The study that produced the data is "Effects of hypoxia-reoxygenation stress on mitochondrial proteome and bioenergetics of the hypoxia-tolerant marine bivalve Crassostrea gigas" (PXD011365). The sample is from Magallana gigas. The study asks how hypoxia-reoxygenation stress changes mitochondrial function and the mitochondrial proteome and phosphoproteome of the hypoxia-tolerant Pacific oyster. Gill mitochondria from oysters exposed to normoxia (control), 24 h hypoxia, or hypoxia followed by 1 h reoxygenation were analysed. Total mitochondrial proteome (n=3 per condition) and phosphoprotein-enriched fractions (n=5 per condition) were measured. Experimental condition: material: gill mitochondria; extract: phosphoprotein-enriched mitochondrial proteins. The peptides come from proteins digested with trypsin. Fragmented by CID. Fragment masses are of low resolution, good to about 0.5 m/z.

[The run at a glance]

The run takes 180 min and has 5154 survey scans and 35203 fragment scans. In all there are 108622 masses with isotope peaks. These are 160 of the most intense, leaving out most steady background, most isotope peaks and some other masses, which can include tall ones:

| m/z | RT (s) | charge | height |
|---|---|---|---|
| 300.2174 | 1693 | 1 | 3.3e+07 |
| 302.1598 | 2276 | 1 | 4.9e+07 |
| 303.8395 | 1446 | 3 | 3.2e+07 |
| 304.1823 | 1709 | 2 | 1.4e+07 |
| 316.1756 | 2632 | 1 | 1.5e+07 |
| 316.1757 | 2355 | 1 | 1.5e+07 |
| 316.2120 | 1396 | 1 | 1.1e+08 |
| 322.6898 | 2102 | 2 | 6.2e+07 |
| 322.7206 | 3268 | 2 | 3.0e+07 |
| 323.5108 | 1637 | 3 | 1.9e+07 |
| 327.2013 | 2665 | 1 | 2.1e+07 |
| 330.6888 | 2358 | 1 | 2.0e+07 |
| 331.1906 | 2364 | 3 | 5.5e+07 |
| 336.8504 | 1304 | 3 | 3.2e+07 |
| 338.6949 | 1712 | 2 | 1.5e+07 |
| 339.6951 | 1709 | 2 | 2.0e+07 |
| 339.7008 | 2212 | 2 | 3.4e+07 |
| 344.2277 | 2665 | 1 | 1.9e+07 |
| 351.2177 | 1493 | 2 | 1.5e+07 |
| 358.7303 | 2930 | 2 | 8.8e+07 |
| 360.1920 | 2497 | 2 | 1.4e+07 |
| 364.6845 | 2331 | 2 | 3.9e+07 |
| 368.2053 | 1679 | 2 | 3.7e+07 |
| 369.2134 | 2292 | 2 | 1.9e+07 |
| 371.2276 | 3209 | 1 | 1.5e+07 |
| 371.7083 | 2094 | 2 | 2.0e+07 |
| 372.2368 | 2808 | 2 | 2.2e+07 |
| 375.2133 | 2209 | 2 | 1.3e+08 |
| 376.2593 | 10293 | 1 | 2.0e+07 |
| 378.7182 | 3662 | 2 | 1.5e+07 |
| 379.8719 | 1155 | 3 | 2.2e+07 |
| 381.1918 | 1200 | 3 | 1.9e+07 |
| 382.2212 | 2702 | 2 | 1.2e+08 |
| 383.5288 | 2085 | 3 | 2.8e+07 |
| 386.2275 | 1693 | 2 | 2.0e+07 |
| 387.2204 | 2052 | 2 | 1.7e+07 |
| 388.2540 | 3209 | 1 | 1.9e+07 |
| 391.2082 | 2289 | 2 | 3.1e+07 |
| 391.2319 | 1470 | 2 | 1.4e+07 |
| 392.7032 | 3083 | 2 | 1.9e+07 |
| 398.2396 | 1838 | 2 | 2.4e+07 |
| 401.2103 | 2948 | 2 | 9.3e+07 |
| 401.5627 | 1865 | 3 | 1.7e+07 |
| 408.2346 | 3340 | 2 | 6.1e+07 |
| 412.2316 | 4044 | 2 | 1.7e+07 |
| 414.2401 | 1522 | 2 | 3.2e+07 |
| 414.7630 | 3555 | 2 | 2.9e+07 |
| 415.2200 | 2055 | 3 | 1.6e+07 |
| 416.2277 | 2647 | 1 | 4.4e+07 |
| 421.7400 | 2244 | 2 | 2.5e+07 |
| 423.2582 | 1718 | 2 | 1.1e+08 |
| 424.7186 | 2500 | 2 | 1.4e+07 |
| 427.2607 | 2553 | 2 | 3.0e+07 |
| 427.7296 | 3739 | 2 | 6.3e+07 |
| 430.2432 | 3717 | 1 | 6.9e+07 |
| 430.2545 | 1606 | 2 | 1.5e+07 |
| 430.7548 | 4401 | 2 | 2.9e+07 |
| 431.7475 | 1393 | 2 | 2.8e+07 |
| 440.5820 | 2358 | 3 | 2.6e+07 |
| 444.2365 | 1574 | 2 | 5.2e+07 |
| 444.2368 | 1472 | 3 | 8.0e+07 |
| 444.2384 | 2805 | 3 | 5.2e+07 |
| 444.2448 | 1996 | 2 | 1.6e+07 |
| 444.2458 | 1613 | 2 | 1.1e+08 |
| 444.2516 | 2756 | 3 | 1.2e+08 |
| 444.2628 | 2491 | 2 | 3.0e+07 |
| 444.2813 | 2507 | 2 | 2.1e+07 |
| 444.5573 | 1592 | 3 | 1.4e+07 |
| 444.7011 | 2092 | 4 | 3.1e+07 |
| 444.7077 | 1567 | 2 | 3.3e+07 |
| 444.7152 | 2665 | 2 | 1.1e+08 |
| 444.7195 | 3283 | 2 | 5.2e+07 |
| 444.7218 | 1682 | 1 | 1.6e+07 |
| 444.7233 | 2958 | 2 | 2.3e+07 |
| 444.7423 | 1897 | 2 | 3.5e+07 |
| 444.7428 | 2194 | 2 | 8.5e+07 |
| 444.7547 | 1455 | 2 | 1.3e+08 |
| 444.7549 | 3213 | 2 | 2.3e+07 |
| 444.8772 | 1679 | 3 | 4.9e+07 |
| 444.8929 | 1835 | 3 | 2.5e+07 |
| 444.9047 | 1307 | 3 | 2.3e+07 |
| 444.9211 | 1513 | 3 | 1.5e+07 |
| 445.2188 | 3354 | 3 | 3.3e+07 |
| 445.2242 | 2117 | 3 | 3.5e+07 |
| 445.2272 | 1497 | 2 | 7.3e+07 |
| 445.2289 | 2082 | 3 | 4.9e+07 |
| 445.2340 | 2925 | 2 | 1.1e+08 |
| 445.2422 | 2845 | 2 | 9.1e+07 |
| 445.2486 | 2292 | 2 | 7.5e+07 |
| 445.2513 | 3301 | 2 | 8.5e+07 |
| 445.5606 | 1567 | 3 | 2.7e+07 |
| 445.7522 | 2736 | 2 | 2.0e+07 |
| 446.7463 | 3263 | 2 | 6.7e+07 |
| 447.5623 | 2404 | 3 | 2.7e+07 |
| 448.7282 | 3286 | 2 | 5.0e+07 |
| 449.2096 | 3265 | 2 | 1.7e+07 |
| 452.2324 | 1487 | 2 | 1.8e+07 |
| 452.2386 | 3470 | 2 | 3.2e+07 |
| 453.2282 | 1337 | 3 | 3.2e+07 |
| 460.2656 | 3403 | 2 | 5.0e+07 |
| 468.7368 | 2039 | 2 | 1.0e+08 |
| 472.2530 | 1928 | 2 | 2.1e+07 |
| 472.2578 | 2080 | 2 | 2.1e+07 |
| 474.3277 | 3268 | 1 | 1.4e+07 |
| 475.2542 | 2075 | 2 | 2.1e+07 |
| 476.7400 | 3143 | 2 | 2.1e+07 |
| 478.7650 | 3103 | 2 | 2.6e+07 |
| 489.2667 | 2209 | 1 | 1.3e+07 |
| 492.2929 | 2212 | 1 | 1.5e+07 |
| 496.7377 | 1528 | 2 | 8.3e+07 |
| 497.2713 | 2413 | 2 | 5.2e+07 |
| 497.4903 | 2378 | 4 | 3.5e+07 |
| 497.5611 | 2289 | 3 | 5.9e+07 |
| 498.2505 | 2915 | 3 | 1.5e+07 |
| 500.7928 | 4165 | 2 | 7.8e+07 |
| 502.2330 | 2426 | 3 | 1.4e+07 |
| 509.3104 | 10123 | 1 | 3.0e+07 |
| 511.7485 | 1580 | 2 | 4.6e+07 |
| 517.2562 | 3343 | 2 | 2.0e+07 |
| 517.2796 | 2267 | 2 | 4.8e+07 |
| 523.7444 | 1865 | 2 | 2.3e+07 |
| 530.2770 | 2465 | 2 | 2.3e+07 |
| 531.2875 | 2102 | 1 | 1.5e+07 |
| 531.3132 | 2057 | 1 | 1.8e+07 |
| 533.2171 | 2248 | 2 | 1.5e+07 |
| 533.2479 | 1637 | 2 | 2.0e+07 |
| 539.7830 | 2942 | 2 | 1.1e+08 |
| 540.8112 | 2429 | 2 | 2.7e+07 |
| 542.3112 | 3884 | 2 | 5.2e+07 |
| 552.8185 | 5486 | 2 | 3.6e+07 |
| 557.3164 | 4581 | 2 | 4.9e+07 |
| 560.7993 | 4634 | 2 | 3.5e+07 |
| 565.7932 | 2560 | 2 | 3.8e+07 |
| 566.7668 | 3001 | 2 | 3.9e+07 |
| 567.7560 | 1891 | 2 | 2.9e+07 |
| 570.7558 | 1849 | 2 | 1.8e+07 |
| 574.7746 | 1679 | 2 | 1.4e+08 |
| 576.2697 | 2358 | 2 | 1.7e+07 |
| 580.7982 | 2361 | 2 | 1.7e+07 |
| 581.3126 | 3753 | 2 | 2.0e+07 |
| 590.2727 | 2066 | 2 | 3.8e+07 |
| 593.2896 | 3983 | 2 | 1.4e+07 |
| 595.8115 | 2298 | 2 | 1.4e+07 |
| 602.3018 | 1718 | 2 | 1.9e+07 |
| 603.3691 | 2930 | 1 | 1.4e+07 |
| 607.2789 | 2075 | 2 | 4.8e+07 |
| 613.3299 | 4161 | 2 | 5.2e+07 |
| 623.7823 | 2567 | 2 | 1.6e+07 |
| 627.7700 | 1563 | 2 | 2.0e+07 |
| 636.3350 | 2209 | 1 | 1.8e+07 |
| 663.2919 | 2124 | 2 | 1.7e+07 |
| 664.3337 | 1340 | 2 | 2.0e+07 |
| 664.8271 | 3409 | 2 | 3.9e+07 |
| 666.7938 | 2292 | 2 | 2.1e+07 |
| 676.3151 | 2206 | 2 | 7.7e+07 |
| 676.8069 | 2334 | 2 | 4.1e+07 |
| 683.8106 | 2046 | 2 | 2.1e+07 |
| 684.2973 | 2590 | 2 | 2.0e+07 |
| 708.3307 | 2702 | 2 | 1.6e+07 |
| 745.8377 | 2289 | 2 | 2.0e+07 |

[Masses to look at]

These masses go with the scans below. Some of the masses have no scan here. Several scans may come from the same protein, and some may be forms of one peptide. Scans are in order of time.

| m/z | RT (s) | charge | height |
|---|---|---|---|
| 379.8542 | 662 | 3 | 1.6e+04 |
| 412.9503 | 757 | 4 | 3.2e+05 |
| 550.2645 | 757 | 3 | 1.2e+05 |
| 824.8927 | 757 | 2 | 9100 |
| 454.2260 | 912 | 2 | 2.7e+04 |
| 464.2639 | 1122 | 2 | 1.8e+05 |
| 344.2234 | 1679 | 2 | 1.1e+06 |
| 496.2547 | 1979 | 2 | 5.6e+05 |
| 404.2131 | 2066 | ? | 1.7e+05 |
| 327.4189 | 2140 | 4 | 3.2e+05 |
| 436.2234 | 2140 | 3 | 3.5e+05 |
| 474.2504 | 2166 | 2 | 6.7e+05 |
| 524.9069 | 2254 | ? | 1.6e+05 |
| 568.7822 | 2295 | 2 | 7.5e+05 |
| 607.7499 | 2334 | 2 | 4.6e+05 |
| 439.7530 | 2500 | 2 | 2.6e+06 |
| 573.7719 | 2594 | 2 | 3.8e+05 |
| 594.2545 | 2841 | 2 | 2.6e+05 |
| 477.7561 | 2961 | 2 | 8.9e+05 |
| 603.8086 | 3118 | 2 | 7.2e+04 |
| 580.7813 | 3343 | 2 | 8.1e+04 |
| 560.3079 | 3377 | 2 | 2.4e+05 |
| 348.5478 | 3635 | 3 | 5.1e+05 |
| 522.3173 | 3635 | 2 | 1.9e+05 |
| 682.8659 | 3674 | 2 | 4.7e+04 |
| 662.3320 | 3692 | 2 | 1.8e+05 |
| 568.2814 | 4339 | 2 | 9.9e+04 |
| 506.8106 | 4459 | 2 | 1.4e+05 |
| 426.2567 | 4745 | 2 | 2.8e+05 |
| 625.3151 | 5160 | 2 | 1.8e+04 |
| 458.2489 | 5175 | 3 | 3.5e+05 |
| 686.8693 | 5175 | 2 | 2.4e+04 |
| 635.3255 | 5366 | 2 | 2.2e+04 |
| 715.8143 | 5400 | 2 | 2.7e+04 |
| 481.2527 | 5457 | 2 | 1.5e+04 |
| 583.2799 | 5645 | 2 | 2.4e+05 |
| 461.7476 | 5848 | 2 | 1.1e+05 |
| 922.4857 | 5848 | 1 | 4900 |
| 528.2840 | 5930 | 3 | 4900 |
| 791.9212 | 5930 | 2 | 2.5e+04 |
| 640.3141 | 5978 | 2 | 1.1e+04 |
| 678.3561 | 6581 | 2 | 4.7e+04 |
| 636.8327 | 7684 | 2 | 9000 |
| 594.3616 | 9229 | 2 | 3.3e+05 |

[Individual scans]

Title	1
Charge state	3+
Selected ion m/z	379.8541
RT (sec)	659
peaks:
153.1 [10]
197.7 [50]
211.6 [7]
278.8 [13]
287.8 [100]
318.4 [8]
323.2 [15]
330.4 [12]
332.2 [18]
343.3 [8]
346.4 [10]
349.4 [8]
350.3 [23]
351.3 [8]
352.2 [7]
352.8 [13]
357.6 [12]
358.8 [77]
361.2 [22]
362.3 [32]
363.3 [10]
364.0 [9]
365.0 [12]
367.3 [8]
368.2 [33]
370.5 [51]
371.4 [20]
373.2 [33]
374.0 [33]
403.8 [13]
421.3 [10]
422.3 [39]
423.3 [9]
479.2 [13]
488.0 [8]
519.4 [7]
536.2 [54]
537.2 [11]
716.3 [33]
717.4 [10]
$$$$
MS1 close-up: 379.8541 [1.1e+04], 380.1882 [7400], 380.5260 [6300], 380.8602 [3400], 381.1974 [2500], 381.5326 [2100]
Rank 1: unknown

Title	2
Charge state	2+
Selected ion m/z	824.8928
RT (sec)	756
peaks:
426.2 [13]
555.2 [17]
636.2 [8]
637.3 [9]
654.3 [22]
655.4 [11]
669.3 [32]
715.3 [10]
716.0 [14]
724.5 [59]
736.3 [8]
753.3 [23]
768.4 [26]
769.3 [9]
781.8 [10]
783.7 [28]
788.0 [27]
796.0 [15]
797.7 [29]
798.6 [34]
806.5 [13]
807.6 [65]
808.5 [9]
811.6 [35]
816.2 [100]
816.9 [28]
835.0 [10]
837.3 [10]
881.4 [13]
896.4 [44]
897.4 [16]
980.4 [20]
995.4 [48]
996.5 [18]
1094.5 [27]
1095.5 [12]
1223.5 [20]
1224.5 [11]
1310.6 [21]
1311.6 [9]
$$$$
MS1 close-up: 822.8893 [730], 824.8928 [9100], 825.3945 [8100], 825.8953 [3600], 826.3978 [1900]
Rank 1: SNHSEVVQVNEHNR
Estimated probability: 0.99
From: 28S ribosomal protein S9, mitochondrial (A0A8W8JAP3, Magallana gigas)
Identified fragments:
- y(5), 669.3
- y(6), 768.4
- y(7), 896.4
- y(8), 995.4
- y(11), 1310.6
- y(12)++, 724.5
- b(6), 654.3
- b(7), 753.3
- b(8), 881.4
- b(9), 980.4
- y(12)-H2O++, 715.3
- b(6)-H2O, 636.2
- b(6)-NH3, 637.3
- b(7)-NH3, 736.3
- y(3) or b(4), 426.2
- y(4) or b(5), 555.2
- y(9) or b(10), 1094.5
- b(11) or y(10), 1223.5
- precursor-H2O++, 816.2
- b(6) iso1, 655.4
- y(6) iso1, 769.3
- y(7) iso1, 897.4
- y(8) iso1, 996.5
- y(11) iso1, 1311.6

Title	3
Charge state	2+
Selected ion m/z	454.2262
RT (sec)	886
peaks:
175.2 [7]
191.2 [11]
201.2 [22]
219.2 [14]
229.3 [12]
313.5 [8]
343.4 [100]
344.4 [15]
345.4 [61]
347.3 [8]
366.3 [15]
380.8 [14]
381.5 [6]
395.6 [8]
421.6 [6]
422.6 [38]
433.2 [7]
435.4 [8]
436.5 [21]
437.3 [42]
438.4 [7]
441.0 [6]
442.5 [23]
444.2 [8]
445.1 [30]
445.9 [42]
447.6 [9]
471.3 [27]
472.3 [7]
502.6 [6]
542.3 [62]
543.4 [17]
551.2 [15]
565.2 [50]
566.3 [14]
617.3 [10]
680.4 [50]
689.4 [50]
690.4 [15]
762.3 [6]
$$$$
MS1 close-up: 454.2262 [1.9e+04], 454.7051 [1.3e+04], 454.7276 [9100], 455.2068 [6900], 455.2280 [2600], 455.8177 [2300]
Rank 1: no confident match

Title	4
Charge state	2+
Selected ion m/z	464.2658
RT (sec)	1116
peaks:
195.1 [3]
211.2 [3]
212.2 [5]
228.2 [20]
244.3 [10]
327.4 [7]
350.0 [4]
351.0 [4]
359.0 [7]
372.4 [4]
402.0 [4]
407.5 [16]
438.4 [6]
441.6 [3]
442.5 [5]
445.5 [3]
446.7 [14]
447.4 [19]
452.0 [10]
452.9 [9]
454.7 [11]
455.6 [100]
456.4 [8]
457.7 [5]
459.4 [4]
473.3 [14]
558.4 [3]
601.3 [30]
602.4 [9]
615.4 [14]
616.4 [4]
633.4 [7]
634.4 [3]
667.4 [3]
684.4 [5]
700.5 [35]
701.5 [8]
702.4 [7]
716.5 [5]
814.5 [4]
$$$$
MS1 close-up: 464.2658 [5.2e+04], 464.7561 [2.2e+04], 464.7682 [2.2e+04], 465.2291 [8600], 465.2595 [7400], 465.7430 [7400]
Rank 1: LNVQTQPK
Estimated probability: 0.99
From: Ig-like domain-containing protein (A0A8W8KLN1, Magallana gigas)
Identified fragments:
- y(2), 244.3
- y(3), 372.4
- y(4), 473.3
- y(5), 601.3
- y(6), 700.5
- y(7), 814.5
- b(2), 228.2
- b(3), 327.4
- b(6), 684.4
- b(2)-NH3, 211.2
- b(4)-NH3, 438.4
- b(6)-NH3, 667.4
- precursor-H2O++, 455.6
- y(5) iso1, 602.4
- y(6) iso1, 701.5

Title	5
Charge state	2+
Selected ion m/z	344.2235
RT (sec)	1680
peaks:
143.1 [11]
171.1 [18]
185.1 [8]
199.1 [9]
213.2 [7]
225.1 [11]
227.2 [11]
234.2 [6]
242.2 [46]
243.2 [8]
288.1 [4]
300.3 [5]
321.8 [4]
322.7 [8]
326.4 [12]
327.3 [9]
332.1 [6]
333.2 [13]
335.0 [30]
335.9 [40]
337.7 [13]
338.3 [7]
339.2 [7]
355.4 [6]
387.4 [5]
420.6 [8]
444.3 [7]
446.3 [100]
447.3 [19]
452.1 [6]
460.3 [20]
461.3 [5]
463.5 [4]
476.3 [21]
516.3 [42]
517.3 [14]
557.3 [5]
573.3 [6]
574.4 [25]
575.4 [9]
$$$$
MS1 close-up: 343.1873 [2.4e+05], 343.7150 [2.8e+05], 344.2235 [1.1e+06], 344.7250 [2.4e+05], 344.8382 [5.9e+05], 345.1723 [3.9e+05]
Rank 1: no reliable match

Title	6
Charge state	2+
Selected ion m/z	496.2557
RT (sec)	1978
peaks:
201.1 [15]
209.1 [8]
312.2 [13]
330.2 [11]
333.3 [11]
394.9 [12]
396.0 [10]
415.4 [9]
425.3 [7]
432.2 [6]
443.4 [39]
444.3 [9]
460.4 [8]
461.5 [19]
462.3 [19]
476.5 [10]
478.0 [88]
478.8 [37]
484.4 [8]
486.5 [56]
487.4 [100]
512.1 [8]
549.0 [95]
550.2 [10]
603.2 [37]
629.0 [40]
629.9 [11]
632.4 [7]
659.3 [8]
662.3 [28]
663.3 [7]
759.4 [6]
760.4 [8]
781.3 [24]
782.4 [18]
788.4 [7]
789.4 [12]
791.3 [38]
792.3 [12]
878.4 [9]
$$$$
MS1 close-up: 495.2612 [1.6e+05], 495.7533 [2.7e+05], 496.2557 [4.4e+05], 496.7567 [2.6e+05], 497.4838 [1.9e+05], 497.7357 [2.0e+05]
Rank 1: LSELSEASR
Estimated probability: 0.99
From: Huntingtin-interacting protein 1 (CGI_10024892, K1QW15, Magallana gigas)
Identified fragments:
- y(3), 333.3
- y(4), 462.3
- y(6), 662.3
- y(7), 791.3
- y(8), 878.4
- b(2), 201.1
- b(3), 330.2
- b(4), 443.4
- b(6), 659.3
- b(3)-H2O, 312.2
- b(4)-H2O, 425.3
- precursor-H2O++, 487.4
- b(4) iso1, 444.3
- y(6) iso1, 663.3
- y(7) iso1, 792.3

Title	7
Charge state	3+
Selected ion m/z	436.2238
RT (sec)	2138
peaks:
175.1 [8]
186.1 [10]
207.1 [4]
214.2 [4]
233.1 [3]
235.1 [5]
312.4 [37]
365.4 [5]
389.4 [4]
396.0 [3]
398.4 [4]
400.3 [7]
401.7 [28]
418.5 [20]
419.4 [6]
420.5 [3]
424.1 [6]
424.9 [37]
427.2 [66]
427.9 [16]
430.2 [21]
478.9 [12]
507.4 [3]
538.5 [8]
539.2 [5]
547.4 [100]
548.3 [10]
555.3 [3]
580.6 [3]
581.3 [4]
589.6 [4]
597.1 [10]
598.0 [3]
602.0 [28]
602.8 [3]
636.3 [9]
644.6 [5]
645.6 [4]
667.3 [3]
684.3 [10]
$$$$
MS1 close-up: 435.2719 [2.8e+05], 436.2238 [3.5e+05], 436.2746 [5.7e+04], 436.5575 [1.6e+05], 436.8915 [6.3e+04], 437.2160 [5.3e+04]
Rank 1: NVHFADSFNKK
Estimated probability: 0.98
From: Calnexin (A0A8W8L7P5, Magallana gigas)
Identified fragments:
- y(3), 389.4
- y(5)++, 312.4
- y(8)++, 478.9
- y(9)++, 547.4
- y(10)++, 597.1
- b(2), 214.2
- b(6), 684.3
- a(2), 186.1

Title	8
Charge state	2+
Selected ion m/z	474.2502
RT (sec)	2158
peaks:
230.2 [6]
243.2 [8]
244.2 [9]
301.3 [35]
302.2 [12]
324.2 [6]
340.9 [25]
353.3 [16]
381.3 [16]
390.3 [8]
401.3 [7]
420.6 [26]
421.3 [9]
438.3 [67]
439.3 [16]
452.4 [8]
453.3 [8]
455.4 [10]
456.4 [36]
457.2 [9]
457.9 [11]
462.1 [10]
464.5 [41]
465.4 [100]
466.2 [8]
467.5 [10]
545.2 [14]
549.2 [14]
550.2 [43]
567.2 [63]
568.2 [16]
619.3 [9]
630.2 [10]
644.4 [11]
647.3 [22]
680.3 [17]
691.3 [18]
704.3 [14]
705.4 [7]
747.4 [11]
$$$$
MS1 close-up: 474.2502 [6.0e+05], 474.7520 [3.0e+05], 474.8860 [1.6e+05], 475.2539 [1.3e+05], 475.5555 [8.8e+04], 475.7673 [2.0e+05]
Rank 1: [-17.0265]-QGVLEHGPK
Estimated probability: 0.99
From: Enoyl reductase (ER) domain-containing protein (A0A8W8K453, Magallana gigas)
Identified fragments:
- y(2), 244.2
- y(3), 301.3
- y(4), 438.3
- y(5), 567.2
- y(6), 680.3
- y(6)++, 340.9
- y(7)++, 390.3
- b(6), 647.3
- b(6)++, 324.2
- b(7), 704.3
- b(8)++, 401.3
- y(5)-H2O, 549.2
- y(5)-NH3, 550.2
- b(6)-NH3, 630.2
- a(6), 619.3
- b(4) or y(7)-H2O++, 381.3
- precursor-H2O++, 465.4
- y(4) iso1, 439.3
- y(5) iso1, 568.2
- b(7) iso1, 705.4

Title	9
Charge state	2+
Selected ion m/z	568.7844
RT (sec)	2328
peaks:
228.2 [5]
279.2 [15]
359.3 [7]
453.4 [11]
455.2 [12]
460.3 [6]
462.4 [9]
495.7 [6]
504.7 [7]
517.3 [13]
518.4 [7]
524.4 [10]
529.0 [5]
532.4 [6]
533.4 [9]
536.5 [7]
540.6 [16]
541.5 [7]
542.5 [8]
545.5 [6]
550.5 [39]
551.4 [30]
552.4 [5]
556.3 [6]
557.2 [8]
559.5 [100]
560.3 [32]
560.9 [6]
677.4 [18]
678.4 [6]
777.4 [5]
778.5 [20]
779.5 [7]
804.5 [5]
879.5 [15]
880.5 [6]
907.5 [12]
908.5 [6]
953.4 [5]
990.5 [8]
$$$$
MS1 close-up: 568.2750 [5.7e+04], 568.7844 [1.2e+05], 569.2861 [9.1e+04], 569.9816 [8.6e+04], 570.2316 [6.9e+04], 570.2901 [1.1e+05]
Rank 1: AGETTC[+57.0215]GSLLK
Estimated probability: 0.99
From: Ig-like domain-containing protein (A0A8W8KLN1, Magallana gigas)
Identified fragments:
- y(5), 517.3
- y(6), 677.4
- y(7), 778.5
- y(8), 879.5
- y(10)++, 533.4
- b(4), 359.3
- b(10), 990.5
- y(10)-H2O++, 524.4
- precursor-H2O++, 559.5
- y(6) iso1, 678.4
- y(7) iso1, 779.5
- y(8) iso1, 880.5

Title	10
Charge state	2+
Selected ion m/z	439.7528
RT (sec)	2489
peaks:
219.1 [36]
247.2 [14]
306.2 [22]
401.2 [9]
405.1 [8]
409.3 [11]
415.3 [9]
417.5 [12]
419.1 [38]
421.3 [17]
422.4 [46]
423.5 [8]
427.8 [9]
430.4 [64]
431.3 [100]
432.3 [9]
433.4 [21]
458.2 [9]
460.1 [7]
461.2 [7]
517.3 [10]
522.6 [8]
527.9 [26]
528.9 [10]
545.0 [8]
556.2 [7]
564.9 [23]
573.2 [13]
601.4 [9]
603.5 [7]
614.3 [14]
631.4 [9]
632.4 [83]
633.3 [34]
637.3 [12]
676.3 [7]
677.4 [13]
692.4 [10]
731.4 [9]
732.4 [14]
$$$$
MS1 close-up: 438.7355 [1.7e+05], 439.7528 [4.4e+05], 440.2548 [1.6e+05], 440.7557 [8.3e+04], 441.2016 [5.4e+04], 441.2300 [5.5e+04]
Rank 1: QLDLYVK
Estimated probability: 0.85
Runners-up: FVSVEIGK - 0.05
More than one sequence is compatible with the scan.
From: TNFR-Cys domain-containing protein (A0A8W8IKZ6, Magallana gigas)
Identified fragments (first sequence):
- y(3), 409.3
- y(5), 637.3
- b(6), 732.4
- precursor-H2O++, 430.4

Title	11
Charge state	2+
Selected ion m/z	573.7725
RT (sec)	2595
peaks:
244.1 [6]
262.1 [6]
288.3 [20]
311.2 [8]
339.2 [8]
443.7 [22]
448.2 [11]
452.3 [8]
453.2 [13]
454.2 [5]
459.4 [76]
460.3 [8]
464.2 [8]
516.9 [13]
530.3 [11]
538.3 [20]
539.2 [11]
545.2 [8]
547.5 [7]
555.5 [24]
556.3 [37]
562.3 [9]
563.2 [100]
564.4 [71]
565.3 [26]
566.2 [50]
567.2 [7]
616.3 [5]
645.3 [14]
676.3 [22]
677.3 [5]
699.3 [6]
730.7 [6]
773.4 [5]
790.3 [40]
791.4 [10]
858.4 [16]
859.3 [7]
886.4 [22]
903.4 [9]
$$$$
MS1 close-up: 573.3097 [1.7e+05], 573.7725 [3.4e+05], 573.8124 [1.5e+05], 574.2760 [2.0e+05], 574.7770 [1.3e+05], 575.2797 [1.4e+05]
Rank 1: ENINIDDSAR
Estimated probability: 0.99
From: Ras-related protein Rab (CGI_10013631, K1QVN4, Magallana gigas)
Identified fragments:
- y(4), 448.2
- y(5), 563.2
- y(6), 676.3
- y(7), 790.3
- y(8), 903.4
- y(8)++, 452.3
- b(2), 244.1
- b(6), 699.3
- y(5)-H2O, 545.2
- y(7)-NH3, 773.4
- y(8)-NH3, 886.4
- b(3)-H2O, 339.2
- b(4)-H2O, 453.2
- b(5)-H2O, 566.2
- a(5), 556.3
- y(6) iso1, 677.3
- y(7) iso1, 791.4

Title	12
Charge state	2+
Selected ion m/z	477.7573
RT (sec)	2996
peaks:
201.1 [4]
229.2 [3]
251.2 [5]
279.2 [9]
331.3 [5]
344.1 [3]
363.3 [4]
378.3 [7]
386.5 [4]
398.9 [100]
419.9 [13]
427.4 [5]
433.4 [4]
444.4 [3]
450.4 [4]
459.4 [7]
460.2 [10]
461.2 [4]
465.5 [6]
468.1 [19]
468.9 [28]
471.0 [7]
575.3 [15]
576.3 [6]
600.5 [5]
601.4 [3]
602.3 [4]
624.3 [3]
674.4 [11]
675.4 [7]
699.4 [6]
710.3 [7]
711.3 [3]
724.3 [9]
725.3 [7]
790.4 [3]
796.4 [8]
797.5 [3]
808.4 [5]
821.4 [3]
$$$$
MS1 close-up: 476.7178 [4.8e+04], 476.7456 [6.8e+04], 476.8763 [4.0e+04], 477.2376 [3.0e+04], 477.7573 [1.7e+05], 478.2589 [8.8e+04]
Rank 1: none found

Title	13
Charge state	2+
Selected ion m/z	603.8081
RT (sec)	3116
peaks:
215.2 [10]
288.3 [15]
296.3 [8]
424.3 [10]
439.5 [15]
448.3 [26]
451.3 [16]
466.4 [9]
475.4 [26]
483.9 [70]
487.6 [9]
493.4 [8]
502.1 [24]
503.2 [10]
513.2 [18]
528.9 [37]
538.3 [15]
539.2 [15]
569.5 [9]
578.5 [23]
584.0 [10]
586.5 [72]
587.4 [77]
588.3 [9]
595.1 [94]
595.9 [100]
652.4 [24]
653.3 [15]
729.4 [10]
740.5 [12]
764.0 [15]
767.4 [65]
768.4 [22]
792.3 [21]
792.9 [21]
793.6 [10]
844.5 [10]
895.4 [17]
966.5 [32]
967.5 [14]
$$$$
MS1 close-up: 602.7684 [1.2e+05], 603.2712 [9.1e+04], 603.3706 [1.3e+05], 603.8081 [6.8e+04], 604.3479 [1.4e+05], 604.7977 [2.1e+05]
Rank 1: FGSADNINQIK
Estimated probability: 0.90
From: Transmembrane and coiled-coil domains protein 1 (A0A8W8N8B8, Magallana gigas)
Identified fragments:
- y(6), 729.4
- y(7), 844.5
- y(4) or y(9)++, 502.1
- precursor-H2O++, 595.1

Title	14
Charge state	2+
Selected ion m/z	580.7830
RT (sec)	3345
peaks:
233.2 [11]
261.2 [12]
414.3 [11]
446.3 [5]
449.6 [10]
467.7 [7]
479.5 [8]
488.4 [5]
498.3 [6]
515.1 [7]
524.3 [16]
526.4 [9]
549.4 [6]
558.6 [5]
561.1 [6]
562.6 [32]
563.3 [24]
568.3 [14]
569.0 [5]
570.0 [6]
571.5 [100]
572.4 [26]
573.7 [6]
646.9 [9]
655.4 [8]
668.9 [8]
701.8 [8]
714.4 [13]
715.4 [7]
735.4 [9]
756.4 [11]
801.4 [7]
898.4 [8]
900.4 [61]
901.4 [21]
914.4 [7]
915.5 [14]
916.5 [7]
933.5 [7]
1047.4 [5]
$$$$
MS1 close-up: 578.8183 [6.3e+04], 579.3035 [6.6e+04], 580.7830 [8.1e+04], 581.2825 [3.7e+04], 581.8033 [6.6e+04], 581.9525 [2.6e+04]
Rank 1: IFGSTEYTSR
Estimated probability: 0.99
From: Ig-like domain-containing protein (A0A8W8KLN1, Magallana gigas)
Identified fragments:
- y(4), 526.4
- y(5), 655.4
- y(6), 756.4
- y(8), 900.4
- y(9), 1047.4
- y(9)++, 524.3
- b(2), 261.2
- b(5)-H2O, 488.4
- a(2), 233.2
- precursor-H2O++, 571.5
- y(8) iso1, 901.4

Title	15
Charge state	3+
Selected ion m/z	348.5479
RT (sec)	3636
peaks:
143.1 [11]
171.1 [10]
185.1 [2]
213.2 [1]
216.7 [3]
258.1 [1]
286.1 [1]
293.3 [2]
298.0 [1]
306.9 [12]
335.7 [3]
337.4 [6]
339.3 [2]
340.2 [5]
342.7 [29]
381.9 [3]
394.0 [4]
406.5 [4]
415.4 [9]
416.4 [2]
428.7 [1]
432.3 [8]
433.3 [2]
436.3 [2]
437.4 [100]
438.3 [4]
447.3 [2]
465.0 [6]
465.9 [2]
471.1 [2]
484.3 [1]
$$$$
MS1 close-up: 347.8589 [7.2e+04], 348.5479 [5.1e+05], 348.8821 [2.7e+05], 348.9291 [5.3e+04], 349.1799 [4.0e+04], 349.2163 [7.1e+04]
Rank 1: GISLLKPMGK
Estimated probability: 0.99
From: Enoyl reductase (ER) domain-containing protein (A0A8W8K453, Magallana gigas)
Identified fragments:
- y(4), 432.3
- y(4)++, 216.7
- y(6)++, 337.4
- y(7)++, 394.0
- y(8)++, 437.4
- b(2), 171.1
- b(6)++, 306.9
- a(2), 143.1
- precursor-H2O+++, 342.7
- y(4) iso1, 433.3

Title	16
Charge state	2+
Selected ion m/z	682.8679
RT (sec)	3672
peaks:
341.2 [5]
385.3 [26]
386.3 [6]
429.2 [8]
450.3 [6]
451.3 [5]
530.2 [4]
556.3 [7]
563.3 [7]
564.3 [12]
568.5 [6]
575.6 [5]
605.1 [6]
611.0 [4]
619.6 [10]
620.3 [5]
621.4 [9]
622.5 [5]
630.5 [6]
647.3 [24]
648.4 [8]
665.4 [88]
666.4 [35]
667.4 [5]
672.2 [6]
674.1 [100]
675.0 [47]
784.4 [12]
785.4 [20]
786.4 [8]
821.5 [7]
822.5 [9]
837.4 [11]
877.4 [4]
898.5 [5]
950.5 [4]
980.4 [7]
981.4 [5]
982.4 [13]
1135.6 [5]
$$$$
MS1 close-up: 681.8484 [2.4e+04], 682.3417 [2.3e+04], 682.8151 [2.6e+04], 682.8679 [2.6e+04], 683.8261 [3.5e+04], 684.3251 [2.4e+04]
Rank 1: no reliable match

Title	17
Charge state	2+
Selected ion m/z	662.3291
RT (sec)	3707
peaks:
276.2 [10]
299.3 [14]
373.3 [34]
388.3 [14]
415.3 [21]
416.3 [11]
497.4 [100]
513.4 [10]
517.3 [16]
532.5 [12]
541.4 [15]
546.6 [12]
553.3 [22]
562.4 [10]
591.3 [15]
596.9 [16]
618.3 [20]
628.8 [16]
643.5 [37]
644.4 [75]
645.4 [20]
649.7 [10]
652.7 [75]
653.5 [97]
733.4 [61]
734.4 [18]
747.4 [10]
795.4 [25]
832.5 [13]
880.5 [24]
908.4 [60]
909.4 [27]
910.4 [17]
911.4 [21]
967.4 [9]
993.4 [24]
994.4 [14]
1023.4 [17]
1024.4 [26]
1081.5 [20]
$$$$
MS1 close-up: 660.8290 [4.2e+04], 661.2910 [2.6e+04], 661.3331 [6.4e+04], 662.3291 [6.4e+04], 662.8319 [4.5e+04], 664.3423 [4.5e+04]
Rank 1: LENSFN[+0.9840]TLQTR
Estimated probability: 0.98
From: Alpha-actinin, sarcomeric (CGI_10003110, K1RH58, Magallana gigas)
Identified fragments:
- y(2), 276.2
- y(4), 517.3
- y(5), 618.3
- y(6), 733.4
- y(7), 880.5
- y(8), 967.4
- y(9), 1081.5
- y(9)++, 541.4
- b(5), 591.3
- y(10)-H2O++, 596.9
- precursor-H2O++, 653.5
- y(6) iso1, 734.4

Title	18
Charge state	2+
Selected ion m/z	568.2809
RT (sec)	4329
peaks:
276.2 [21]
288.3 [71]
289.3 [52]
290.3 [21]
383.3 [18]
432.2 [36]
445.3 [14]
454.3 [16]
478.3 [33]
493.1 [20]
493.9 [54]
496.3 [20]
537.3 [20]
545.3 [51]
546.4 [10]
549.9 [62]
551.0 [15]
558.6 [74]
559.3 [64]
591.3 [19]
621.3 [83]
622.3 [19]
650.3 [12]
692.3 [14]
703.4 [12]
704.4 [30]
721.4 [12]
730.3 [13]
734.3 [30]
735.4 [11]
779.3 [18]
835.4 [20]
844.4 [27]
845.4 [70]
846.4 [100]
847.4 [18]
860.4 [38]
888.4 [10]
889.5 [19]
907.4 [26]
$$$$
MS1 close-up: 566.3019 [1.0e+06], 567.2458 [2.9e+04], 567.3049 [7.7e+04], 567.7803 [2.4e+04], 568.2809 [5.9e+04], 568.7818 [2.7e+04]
Rank 1: LDQSFIRPC[+57.0215]
Estimated probability: 0.99
From: Small ribosomal subunit protein bS6m (A0A8W8J3G7, Magallana gigas)
Identified fragments:
- y(2), 276.2
- y(3), 432.2
- y(4), 545.3
- y(5), 692.3
- y(6), 779.3
- y(7), 907.4
- y(7)++, 454.3
- b(5), 591.3
- b(6), 704.4
- b(7), 860.4
- y(7)-H2O, 889.5
- precursor-H2O++, 559.3
- y(4) iso1, 546.4

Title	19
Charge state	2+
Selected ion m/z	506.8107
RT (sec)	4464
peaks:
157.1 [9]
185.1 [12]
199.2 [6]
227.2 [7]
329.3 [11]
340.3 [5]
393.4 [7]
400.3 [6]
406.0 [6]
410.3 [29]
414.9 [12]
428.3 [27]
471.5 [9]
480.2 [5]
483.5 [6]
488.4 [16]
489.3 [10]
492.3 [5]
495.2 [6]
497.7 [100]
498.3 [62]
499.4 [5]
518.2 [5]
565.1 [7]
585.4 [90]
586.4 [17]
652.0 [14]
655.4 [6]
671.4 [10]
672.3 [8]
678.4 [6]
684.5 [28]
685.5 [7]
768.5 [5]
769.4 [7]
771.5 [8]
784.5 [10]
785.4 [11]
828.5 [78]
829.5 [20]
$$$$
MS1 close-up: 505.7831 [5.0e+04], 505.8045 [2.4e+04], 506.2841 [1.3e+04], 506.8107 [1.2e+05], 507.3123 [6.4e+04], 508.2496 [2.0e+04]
Rank 1: ALGSVSPLLR
Estimated probability: 0.99
From: Neurobeachin (CGI_10022557, K1QET6, Magallana gigas)
Identified fragments:
- y(5), 585.4
- y(6), 684.5
- y(7), 771.5
- y(8), 828.5
- y(8)++, 414.9
- y(9)++, 471.5
- b(2), 185.1
- b(4), 329.3
- b(5), 428.3
- b(5)-H2O, 410.3
- a(5), 400.3
- a(2) or y(1)-H2O, 157.1
- precursor-H2O++, 497.7
- y(5) iso1, 586.4
- y(6) iso1, 685.5
- y(8) iso1, 829.5

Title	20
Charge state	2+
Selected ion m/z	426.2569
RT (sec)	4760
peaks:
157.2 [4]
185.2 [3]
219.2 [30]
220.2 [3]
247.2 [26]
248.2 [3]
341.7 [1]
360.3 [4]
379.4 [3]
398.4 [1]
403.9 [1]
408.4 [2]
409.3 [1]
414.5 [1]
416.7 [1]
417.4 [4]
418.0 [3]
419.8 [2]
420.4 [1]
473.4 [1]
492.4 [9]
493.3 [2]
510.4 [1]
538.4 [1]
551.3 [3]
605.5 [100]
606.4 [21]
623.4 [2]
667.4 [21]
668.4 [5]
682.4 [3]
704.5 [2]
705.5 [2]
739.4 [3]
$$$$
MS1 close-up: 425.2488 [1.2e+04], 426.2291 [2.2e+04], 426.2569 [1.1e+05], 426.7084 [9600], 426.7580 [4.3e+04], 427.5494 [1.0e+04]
Rank 1: FVILMTK
Estimated probability: 0.99
From: 28S ribosomal protein S9, mitochondrial (A0A8W8JAP3, Magallana gigas)
Identified fragments:
- y(2), 248.2
- y(3), 379.4
- y(4), 492.4
- y(5), 605.5
- y(6), 704.5
- b(2), 247.2
- b(3), 360.3
- b(4), 473.4
- b(6), 705.5
- a(2), 219.2
- precursor-H2O++, 417.4
- y(4) iso1, 493.3
- y(5) iso1, 606.4

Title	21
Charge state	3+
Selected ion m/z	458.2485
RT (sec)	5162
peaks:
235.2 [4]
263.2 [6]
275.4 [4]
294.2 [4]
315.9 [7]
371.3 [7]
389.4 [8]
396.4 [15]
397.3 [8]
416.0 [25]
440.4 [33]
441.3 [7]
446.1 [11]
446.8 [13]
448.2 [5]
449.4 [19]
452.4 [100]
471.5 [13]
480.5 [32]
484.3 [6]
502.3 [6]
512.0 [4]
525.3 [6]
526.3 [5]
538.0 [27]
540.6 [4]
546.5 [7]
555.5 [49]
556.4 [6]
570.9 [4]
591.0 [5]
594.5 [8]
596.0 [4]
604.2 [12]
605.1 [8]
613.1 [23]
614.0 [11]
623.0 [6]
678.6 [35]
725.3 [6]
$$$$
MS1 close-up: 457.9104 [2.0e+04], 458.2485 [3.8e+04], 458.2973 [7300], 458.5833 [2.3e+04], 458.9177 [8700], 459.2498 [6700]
Rank 1: QGLDEAEKILEK
Estimated probability: 0.99
From: Alpha-actinin, sarcomeric (CGI_10003110, K1RH58, Magallana gigas)
Identified fragments:
- y(3), 389.4
- y(4), 502.3
- y(7)++, 416.0
- y(8)++, 480.5
- y(9)++, 538.0
- y(10)++, 594.5
- y(11)++, 623.0
- y(8)-H2O++, 471.5
- b(5)-H2O, 525.3
- b(7)-H2O, 725.3
- precursor-H2O+++, 452.4

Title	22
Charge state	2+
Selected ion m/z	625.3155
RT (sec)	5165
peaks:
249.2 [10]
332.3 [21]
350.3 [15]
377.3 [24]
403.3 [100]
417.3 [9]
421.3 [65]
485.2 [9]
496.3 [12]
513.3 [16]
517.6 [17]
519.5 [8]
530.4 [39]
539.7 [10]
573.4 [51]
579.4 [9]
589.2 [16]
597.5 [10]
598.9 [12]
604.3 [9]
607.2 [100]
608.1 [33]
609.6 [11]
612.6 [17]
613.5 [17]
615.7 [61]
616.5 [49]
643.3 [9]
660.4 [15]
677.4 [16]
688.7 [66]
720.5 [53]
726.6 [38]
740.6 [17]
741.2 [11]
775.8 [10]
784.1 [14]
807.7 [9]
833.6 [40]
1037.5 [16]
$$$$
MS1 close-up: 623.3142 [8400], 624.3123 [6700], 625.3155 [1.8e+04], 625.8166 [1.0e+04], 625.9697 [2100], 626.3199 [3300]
Rank 1: GNNMLFPESIK
Estimated probability: 0.90
From: TBC1 domain family member 9 (CGI_10007807, K1PRS7, Magallana gigas)
Identified fragments:
- y(5), 573.4
- y(6), 720.5
- y(7), 833.6
- b(4), 417.3
- b(5), 530.4
- b(6), 677.4
- b(5)-NH3, 513.3
- b(6)-NH3, 660.4
- precursor-H2O++, 616.5

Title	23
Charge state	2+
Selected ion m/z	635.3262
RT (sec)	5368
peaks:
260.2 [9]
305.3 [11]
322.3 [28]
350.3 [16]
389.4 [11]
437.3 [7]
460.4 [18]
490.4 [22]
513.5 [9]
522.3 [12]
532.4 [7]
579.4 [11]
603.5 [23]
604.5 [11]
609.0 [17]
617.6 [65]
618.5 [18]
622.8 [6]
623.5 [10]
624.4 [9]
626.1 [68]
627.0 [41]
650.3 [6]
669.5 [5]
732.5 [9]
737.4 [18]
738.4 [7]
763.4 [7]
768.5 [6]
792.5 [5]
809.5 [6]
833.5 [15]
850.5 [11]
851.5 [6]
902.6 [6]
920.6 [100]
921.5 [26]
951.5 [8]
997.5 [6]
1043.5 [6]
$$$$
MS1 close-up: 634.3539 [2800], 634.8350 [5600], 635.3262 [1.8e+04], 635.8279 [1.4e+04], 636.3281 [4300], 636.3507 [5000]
Rank 1: WYSTELTTLR
Estimated probability: 0.99
From: Transmembrane and coiled-coil domains protein 1 (A0A8W8N8B8, Magallana gigas)
Identified fragments:
- y(3), 389.4
- y(4), 490.4
- y(5), 603.5
- y(6), 732.5
- y(7), 833.5
- y(8), 920.6
- b(2), 350.3
- b(3), 437.3
- y(8)-H2O, 902.6
- b(5)-NH3, 650.3
- b(6)-NH3, 763.4
- a(2), 322.3
- precursor-H2O++, 626.1
- y(5) iso1, 604.5
- y(8) iso1, 921.5

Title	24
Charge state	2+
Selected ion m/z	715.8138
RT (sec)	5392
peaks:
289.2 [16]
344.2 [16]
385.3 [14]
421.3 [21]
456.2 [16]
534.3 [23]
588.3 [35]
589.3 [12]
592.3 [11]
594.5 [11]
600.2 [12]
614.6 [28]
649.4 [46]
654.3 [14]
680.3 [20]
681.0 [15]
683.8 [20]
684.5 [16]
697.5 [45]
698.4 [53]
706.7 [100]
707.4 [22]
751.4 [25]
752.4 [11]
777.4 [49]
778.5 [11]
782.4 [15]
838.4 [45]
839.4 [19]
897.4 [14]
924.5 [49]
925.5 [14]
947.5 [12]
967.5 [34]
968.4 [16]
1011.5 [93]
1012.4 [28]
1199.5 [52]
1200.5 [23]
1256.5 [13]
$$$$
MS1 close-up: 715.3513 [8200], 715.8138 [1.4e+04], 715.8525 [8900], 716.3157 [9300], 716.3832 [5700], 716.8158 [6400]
Rank 1: AC[+57.0215]GMSFQDLM[+15.9949]VR
Estimated probability: 0.99
From: Enoyl reductase (ER) domain-containing protein (A0A8W8K453, Magallana gigas)
Identified fragments:
- y(3), 421.3
- y(4), 534.3
- y(5), 649.4
- y(6), 777.4
- y(7), 924.5
- y(8), 1011.5
- y(10), 1199.5
- y(11)++, 680.3
- b(3), 289.2
- b(6), 654.3
- b(7), 782.4
- b(8), 897.4
- b(11), 1256.5
- precursor-H2O++, 706.7
- y(6) iso1, 778.5
- y(7) iso1, 925.5
- y(8) iso1, 1012.4
- y(10) iso1, 1200.5

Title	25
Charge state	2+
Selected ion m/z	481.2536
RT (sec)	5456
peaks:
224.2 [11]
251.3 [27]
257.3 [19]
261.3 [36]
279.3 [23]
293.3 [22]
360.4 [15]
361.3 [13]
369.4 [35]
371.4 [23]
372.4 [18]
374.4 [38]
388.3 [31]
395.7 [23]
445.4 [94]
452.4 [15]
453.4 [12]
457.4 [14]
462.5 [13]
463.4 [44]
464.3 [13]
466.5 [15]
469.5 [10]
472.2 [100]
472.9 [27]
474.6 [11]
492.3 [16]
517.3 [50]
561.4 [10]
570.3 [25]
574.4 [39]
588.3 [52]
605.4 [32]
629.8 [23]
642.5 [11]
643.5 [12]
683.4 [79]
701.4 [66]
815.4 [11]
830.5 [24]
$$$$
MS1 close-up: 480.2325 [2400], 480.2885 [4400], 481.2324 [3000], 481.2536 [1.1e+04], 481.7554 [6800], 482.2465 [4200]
Rank 1: [-17.0265]-QLYEALNK
Estimated probability: 0.99
From: Multifunctional fusion protein (CGI_10003285, K1RGD1, Magallana gigas)
Identified fragments:
- y(2), 261.3
- y(3), 374.4
- y(4), 445.4
- y(5), 574.4
- y(6)++, 369.4
- b(3), 388.3
- b(4), 517.3
- b(5), 588.3
- b(6), 701.4
- b(7), 815.4
- b(5)-H2O, 570.3
- b(6)-H2O, 683.4
- a(3) or y(6)-H2O++, 360.4
- precursor-H2O++, 472.2

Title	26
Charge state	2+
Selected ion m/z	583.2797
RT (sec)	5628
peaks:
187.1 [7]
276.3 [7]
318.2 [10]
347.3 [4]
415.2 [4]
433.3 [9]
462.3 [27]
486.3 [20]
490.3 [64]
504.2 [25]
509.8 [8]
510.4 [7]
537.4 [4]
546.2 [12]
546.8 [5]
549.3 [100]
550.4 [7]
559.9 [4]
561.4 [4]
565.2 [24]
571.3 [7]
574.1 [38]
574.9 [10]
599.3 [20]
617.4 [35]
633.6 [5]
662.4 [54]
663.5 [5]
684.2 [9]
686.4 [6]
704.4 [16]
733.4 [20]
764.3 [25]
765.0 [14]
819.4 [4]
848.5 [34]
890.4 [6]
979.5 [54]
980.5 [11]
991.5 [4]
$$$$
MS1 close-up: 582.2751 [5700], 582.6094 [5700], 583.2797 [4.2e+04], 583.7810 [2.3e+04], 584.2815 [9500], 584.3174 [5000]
Rank 1: SVMDAISDATR
Estimated probability: 0.99
From: Calnexin (A0A8W8L7P5, Magallana gigas)
Identified fragments:
- y(2), 276.3
- y(3), 347.3
- y(4), 462.3
- y(5), 549.3
- y(6), 662.4
- y(7), 733.4
- y(8), 848.5
- y(9), 979.5
- y(9)++, 490.3
- b(2), 187.1
- b(3), 318.2
- b(4), 433.3
- b(5), 504.2
- b(6), 617.4
- b(7), 704.4
- b(8), 819.4
- b(9), 890.4
- b(10), 991.5
- b(4)-H2O, 415.2
- b(5)-H2O, 486.3
- b(6)-H2O, 599.3
- b(7)-H2O, 686.4
- precursor-H2O++, 574.1
- y(5) iso1, 550.4
- y(6) iso1, 663.5
- y(9) iso1, 980.5

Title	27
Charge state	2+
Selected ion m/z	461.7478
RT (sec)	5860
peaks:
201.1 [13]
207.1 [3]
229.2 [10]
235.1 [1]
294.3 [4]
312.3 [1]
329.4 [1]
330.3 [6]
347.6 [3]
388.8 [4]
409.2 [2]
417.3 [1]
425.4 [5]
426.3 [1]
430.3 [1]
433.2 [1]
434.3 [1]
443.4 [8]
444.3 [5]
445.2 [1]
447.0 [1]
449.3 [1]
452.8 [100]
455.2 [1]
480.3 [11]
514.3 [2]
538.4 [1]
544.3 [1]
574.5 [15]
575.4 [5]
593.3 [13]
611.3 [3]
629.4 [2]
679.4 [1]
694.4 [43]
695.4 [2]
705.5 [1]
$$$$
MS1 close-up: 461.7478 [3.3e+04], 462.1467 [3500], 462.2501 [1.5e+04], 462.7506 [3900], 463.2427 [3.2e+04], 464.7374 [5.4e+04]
Rank 1: DLTIADFK
Estimated probability: 0.99
From: CAP-Gly domain-containing protein (A0A8W8I984, Magallana gigas)
Identified fragments:
- y(2), 294.3
- y(3), 409.2
- y(4), 480.3
- y(5), 593.3
- y(6), 694.4
- b(2), 229.2
- b(3), 330.3
- b(4), 443.4
- b(4)-H2O, 425.4
- b(6)-H2O, 611.3
- a(2), 201.1
- precursor-H2O++, 452.8
- b(4)-H2O iso1, 426.3
- y(6) iso1, 695.4

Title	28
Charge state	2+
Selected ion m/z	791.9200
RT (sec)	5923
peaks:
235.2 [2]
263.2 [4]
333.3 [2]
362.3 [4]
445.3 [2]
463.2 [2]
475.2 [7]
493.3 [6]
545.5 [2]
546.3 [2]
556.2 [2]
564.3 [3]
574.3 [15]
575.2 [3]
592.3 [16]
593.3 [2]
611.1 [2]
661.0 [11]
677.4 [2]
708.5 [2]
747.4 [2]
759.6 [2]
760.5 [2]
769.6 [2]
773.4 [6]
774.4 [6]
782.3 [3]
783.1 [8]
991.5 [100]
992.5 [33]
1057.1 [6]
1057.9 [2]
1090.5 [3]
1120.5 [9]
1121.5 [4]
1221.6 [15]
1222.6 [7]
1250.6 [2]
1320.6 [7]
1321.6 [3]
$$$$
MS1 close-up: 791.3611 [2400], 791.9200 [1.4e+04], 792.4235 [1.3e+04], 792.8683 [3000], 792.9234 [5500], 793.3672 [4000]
Rank 1: YVVTEPGEYLVSVK
Estimated probability: 0.99
From: Filamin-C (CGI_10003521, K1PW06, Magallana gigas)
Identified fragments:
- y(6), 708.5
- y(9), 991.5
- y(10), 1120.5
- y(11), 1221.6
- y(12), 1320.6
- y(12)++, 661.0
- b(2), 263.2
- b(3), 362.3
- b(4), 463.2
- b(5), 592.3
- b(11), 1250.6
- b(4)-H2O, 445.3
- b(5)-H2O, 574.3
- a(2), 235.2
- a(5), 564.3
- precursor-H2O++, 783.1
- b(5) iso1, 593.3
- y(9) iso1, 992.5
- y(10) iso1, 1121.5
- y(12) iso1, 1321.6

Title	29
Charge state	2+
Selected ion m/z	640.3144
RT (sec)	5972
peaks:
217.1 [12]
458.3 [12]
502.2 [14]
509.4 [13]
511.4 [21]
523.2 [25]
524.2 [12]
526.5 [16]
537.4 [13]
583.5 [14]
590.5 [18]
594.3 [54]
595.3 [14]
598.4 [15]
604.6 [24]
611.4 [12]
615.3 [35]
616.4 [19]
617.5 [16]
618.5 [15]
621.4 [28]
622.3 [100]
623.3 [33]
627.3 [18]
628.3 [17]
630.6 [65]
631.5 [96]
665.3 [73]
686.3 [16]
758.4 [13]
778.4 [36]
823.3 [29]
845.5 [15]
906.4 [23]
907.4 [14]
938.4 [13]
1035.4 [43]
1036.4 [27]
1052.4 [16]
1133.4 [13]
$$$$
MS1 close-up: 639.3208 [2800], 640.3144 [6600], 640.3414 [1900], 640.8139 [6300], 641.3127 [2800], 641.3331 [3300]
Rank 1: LMEQLANMAMK
Estimated probability: 0.99
From: TBC1 domain family member 9 (CGI_10007807, K1PRS7, Magallana gigas)
Identified fragments:
- y(5), 594.3
- y(6), 665.3
- y(7), 778.4
- y(8), 906.4
- y(9), 1035.4
- b(4), 502.2
- b(5), 615.3
- b(6), 686.3
- b(10), 1133.4
- y(9)-H2O++, 509.4
- a(2), 217.1
- precursor-H2O++, 631.5
- y(5) iso1, 595.3
- b(5) iso1, 616.4
- y(8) iso1, 907.4
- y(9) iso1, 1036.4

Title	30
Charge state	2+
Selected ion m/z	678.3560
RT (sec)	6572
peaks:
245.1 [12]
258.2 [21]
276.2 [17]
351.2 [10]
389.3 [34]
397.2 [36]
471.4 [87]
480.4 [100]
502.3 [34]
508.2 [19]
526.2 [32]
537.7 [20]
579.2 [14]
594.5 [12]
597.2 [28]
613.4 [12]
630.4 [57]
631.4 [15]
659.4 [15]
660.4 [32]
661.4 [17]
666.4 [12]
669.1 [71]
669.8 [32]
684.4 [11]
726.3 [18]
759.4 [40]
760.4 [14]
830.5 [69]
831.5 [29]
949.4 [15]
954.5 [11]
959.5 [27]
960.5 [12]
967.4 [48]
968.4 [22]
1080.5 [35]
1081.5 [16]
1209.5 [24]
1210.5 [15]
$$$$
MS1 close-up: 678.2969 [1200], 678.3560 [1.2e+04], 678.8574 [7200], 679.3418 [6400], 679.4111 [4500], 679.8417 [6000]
Relative to scan 21, the neutral mass is about 17.03 Da lighter. Shared peaks include that scan's y(3), y(4), y(8)++, y(9)++ and y(10)++.
Rank 1: [-17.0265]-QGLDEAEKILEK
Estimated probability: 0.99
From: Alpha-actinin, sarcomeric (CGI_10003110, K1RH58, Magallana gigas)
Identified fragments:
- y(2), 276.2
- y(3), 389.3
- y(4), 502.3
- y(5), 630.4
- y(6), 759.4
- y(7), 830.5
- y(8), 959.5
- y(8)++, 480.4
- y(9)++, 537.7
- y(10)++, 594.5
- b(4), 397.2
- b(5), 526.2
- b(6), 597.2
- b(7), 726.3
- b(9), 967.4
- b(10), 1080.5
- b(11), 1209.5
- y(2)-H2O, 258.2
- y(5)-NH3, 613.4
- b(5)-H2O, 508.2
- b(6)-H2O, 579.2
- b(9)-H2O, 949.4
- precursor-H2O++, 669.1
- y(5) iso1, 631.4
- y(6) iso1, 760.4
- y(7) iso1, 831.5
- y(8) iso1, 960.5
- b(9) iso1, 968.4
- b(10) iso1, 1081.5
- b(11) iso1, 1210.5

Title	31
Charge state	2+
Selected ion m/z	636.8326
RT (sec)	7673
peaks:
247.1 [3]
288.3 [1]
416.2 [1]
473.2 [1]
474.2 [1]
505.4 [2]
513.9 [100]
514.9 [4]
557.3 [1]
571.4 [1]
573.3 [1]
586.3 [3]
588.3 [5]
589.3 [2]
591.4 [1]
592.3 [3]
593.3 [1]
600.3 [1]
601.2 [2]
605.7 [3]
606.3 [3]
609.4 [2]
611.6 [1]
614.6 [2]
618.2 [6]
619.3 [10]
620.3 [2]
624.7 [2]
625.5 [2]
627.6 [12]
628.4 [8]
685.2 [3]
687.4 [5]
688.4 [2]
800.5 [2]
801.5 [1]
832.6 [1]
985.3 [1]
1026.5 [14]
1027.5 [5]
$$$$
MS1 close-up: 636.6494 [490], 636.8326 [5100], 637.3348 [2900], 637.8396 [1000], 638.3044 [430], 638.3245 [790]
Rank 1: DM[+15.9949]IPDVLNALR
Estimated probability: 0.75
Runners-up: DMIP[+15.9949]DVLNALR - 0.15
Same sequence; the site is what is uncertain.
From: Uncharacterized protein (A0A8W8JFP0, Magallana gigas)
Identified fragments (first sequence):
- y(5), 586.3
- b(5), 588.3
- b(6), 687.4
- precursor-H2O++, 627.6
- b(5) iso1, 589.3
- b(6) iso1, 688.4

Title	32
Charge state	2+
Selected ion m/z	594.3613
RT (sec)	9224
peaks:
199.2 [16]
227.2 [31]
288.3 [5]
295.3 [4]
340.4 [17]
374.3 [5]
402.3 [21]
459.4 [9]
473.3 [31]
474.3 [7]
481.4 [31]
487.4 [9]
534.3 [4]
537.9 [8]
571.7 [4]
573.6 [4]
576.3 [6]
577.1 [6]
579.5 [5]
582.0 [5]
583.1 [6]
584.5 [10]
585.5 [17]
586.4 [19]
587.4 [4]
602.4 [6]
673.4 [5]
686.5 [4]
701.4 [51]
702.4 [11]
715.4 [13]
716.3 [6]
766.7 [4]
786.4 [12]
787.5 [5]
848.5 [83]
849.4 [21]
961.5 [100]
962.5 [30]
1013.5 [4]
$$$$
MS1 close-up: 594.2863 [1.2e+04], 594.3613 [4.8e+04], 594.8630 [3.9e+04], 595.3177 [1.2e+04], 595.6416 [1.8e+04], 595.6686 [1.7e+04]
Rank 1: ILLFDIANLR
Estimated probability: 0.99
From: Enoyl reductase (ER) domain-containing protein (A0A8W8K453, Magallana gigas)
Identified fragments:
- y(2), 288.3
- y(3), 402.3
- y(4), 473.3
- y(5), 586.4
- y(6), 701.4
- y(7), 848.5
- y(8), 961.5
- y(8)++, 481.4
- y(9)++, 537.9
- b(2), 227.2
- b(3), 340.4
- b(4), 487.4
- b(5), 602.4
- b(6), 715.4
- b(7), 786.4
- b(9), 1013.5
- a(2), 199.2
- a(4), 459.4
- precursor-H2O++, 585.5
- y(4) iso1, 474.3
- y(5) iso1, 587.4
- y(6) iso1, 702.4
- b(6) iso1, 716.3
- b(7) iso1, 787.5
- y(7) iso1, 849.4
- y(8) iso1, 962.5

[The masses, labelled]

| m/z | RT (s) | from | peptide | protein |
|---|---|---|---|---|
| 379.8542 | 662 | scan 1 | unknown | - |
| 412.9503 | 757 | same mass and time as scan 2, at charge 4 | SNHSEVVQVNEHNR | 28S ribosomal protein S9, mitochondrial (A0A8W8JAP3) |
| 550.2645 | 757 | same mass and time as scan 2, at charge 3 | SNHSEVVQVNEHNR | 28S ribosomal protein S9, mitochondrial (A0A8W8JAP3) |
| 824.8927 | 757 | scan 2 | SNHSEVVQVNEHNR | 28S ribosomal protein S9, mitochondrial (A0A8W8JAP3) |
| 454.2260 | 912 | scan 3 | unknown | - |
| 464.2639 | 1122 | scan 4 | LNVQTQPK | Ig-like domain-containing protein (A0A8W8KLN1) |
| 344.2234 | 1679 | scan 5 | unknown | - |
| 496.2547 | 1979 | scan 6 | LSELSEASR | Huntingtin-interacting protein 1 (K1QW15) |
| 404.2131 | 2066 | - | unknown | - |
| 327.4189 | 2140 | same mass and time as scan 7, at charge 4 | NVHFADSFNKK | Calnexin (A0A8W8L7P5) |
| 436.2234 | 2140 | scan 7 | NVHFADSFNKK | Calnexin (A0A8W8L7P5) |
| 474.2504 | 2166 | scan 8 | [-17.0265]-QGVLEHGPK | Enoyl reductase (ER) domain-containing protein (A0A8W8K453) |
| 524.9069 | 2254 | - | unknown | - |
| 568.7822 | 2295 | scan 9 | AGETTC[+57.0215]GSLLK | Ig-like domain-containing protein (A0A8W8KLN1) |
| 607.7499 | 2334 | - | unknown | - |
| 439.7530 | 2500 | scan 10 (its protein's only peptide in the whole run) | QLDLYVK | TNFR-Cys domain-containing protein (A0A8W8IKZ6) (rests on one peptide) |
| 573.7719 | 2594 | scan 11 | ENINIDDSAR | Ras-related protein Rab (K1QVN4) |
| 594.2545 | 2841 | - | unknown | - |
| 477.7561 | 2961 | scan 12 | unknown | - |
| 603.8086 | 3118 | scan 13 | FGSADNINQIK | Transmembrane and coiled-coil domains protein 1 (A0A8W8N8B8) |
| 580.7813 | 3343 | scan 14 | IFGSTEYTSR | Ig-like domain-containing protein (A0A8W8KLN1) |
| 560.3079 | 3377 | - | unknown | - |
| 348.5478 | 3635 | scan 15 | GISLLKPMGK | Enoyl reductase (ER) domain-containing protein (A0A8W8K453) |
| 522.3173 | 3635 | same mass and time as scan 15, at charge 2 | GISLLKPMGK | Enoyl reductase (ER) domain-containing protein (A0A8W8K453) |
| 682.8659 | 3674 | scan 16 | unknown | - |
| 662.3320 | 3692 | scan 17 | LENSFN[+0.9840]TLQTR | Alpha-actinin, sarcomeric (K1RH58) |
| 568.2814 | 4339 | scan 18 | LDQSFIRPC[+57.0215] | Small ribosomal subunit protein bS6m (A0A8W8J3G7) |
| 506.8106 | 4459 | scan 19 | ALGSVSPLLR | Neurobeachin (K1QET6) |
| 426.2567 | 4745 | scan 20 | FVILMTK | 28S ribosomal protein S9, mitochondrial (A0A8W8JAP3) |
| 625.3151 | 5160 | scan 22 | GNNMLFPESIK | TBC1 domain family member 9 (K1PRS7) |
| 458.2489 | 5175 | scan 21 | QGLDEAEKILEK | Alpha-actinin, sarcomeric (K1RH58) |
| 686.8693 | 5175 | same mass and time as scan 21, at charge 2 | QGLDEAEKILEK | Alpha-actinin, sarcomeric (K1RH58) |
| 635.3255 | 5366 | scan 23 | WYSTELTTLR | Transmembrane and coiled-coil domains protein 1 (A0A8W8N8B8) |
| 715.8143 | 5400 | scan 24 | AC[+57.0215]GMSFQDLM[+15.9949]VR | Enoyl reductase (ER) domain-containing protein (A0A8W8K453) |
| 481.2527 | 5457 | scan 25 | [-17.0265]-QLYEALNK | Multifunctional fusion protein (K1RGD1) |
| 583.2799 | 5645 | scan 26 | SVMDAISDATR | Calnexin (A0A8W8L7P5) |
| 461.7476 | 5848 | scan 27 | DLTIADFK | CAP-Gly domain-containing protein (A0A8W8I984) |
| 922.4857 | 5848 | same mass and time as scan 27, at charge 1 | DLTIADFK | CAP-Gly domain-containing protein (A0A8W8I984) |
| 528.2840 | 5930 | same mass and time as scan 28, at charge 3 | YVVTEPGEYLVSVK | Filamin-C (K1PW06) |
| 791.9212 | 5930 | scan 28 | YVVTEPGEYLVSVK | Filamin-C (K1PW06) |
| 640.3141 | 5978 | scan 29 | LMEQLANMAMK | TBC1 domain family member 9 (K1PRS7) |
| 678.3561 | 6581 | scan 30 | [-17.0265]-QGLDEAEKILEK | Alpha-actinin, sarcomeric (K1RH58) |
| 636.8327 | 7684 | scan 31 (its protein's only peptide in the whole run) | DM[+15.9949]IPDVLNALR (site uncertain) | Uncharacterized protein (A0A8W8JFP0) (rests on one peptide) |
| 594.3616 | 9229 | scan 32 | ILLFDIANLR | Enoyl reductase (ER) domain-containing protein (A0A8W8K453) |

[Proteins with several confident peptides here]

- Scans 2 and 20: 2 peptides of 28S ribosomal protein S9, mitochondrial (A0A8W8JAP3, Magallana gigas). These scans cover residues 214-234 of its 405 residues.
- Scans 4, 9 and 14: 3 peptides of Ig-like domain-containing protein (A0A8W8KLN1, Magallana gigas). These scans cover residues 2944-2953, 4012-4019 and 5975-5985 of its 9398 residues.
- Scans 7 and 26: 2 peptides of Calnexin (A0A8W8L7P5, Magallana gigas). These scans cover residues 55-65 and 459-469 of its 588 residues.
- Scans 8, 15, 24 and 32: 4 peptides of Enoyl reductase (ER) domain-containing protein (A0A8W8K453, Magallana gigas). These scans cover residues 55-75, 148-157 and 240-249 of its 389 residues.
- Scans 13 and 23: 2 peptides of Transmembrane and coiled-coil domains protein 1 (A0A8W8N8B8, Magallana gigas). These scans cover residues 262-272 and 375-384 of its 548 residues.
- Scans 17, 21 and 30: 2 peptides of Alpha-actinin, sarcomeric (CGI_10003110, K1RH58, Magallana gigas). These scans cover residues 323-333 and 484-495 of its 880 residues.
- Scans 22 and 29: 2 peptides of TBC1 domain family member 9 (CGI_10007807, K1PRS7, Magallana gigas). These scans cover residues 203-213 and 235-245 of its 708 residues.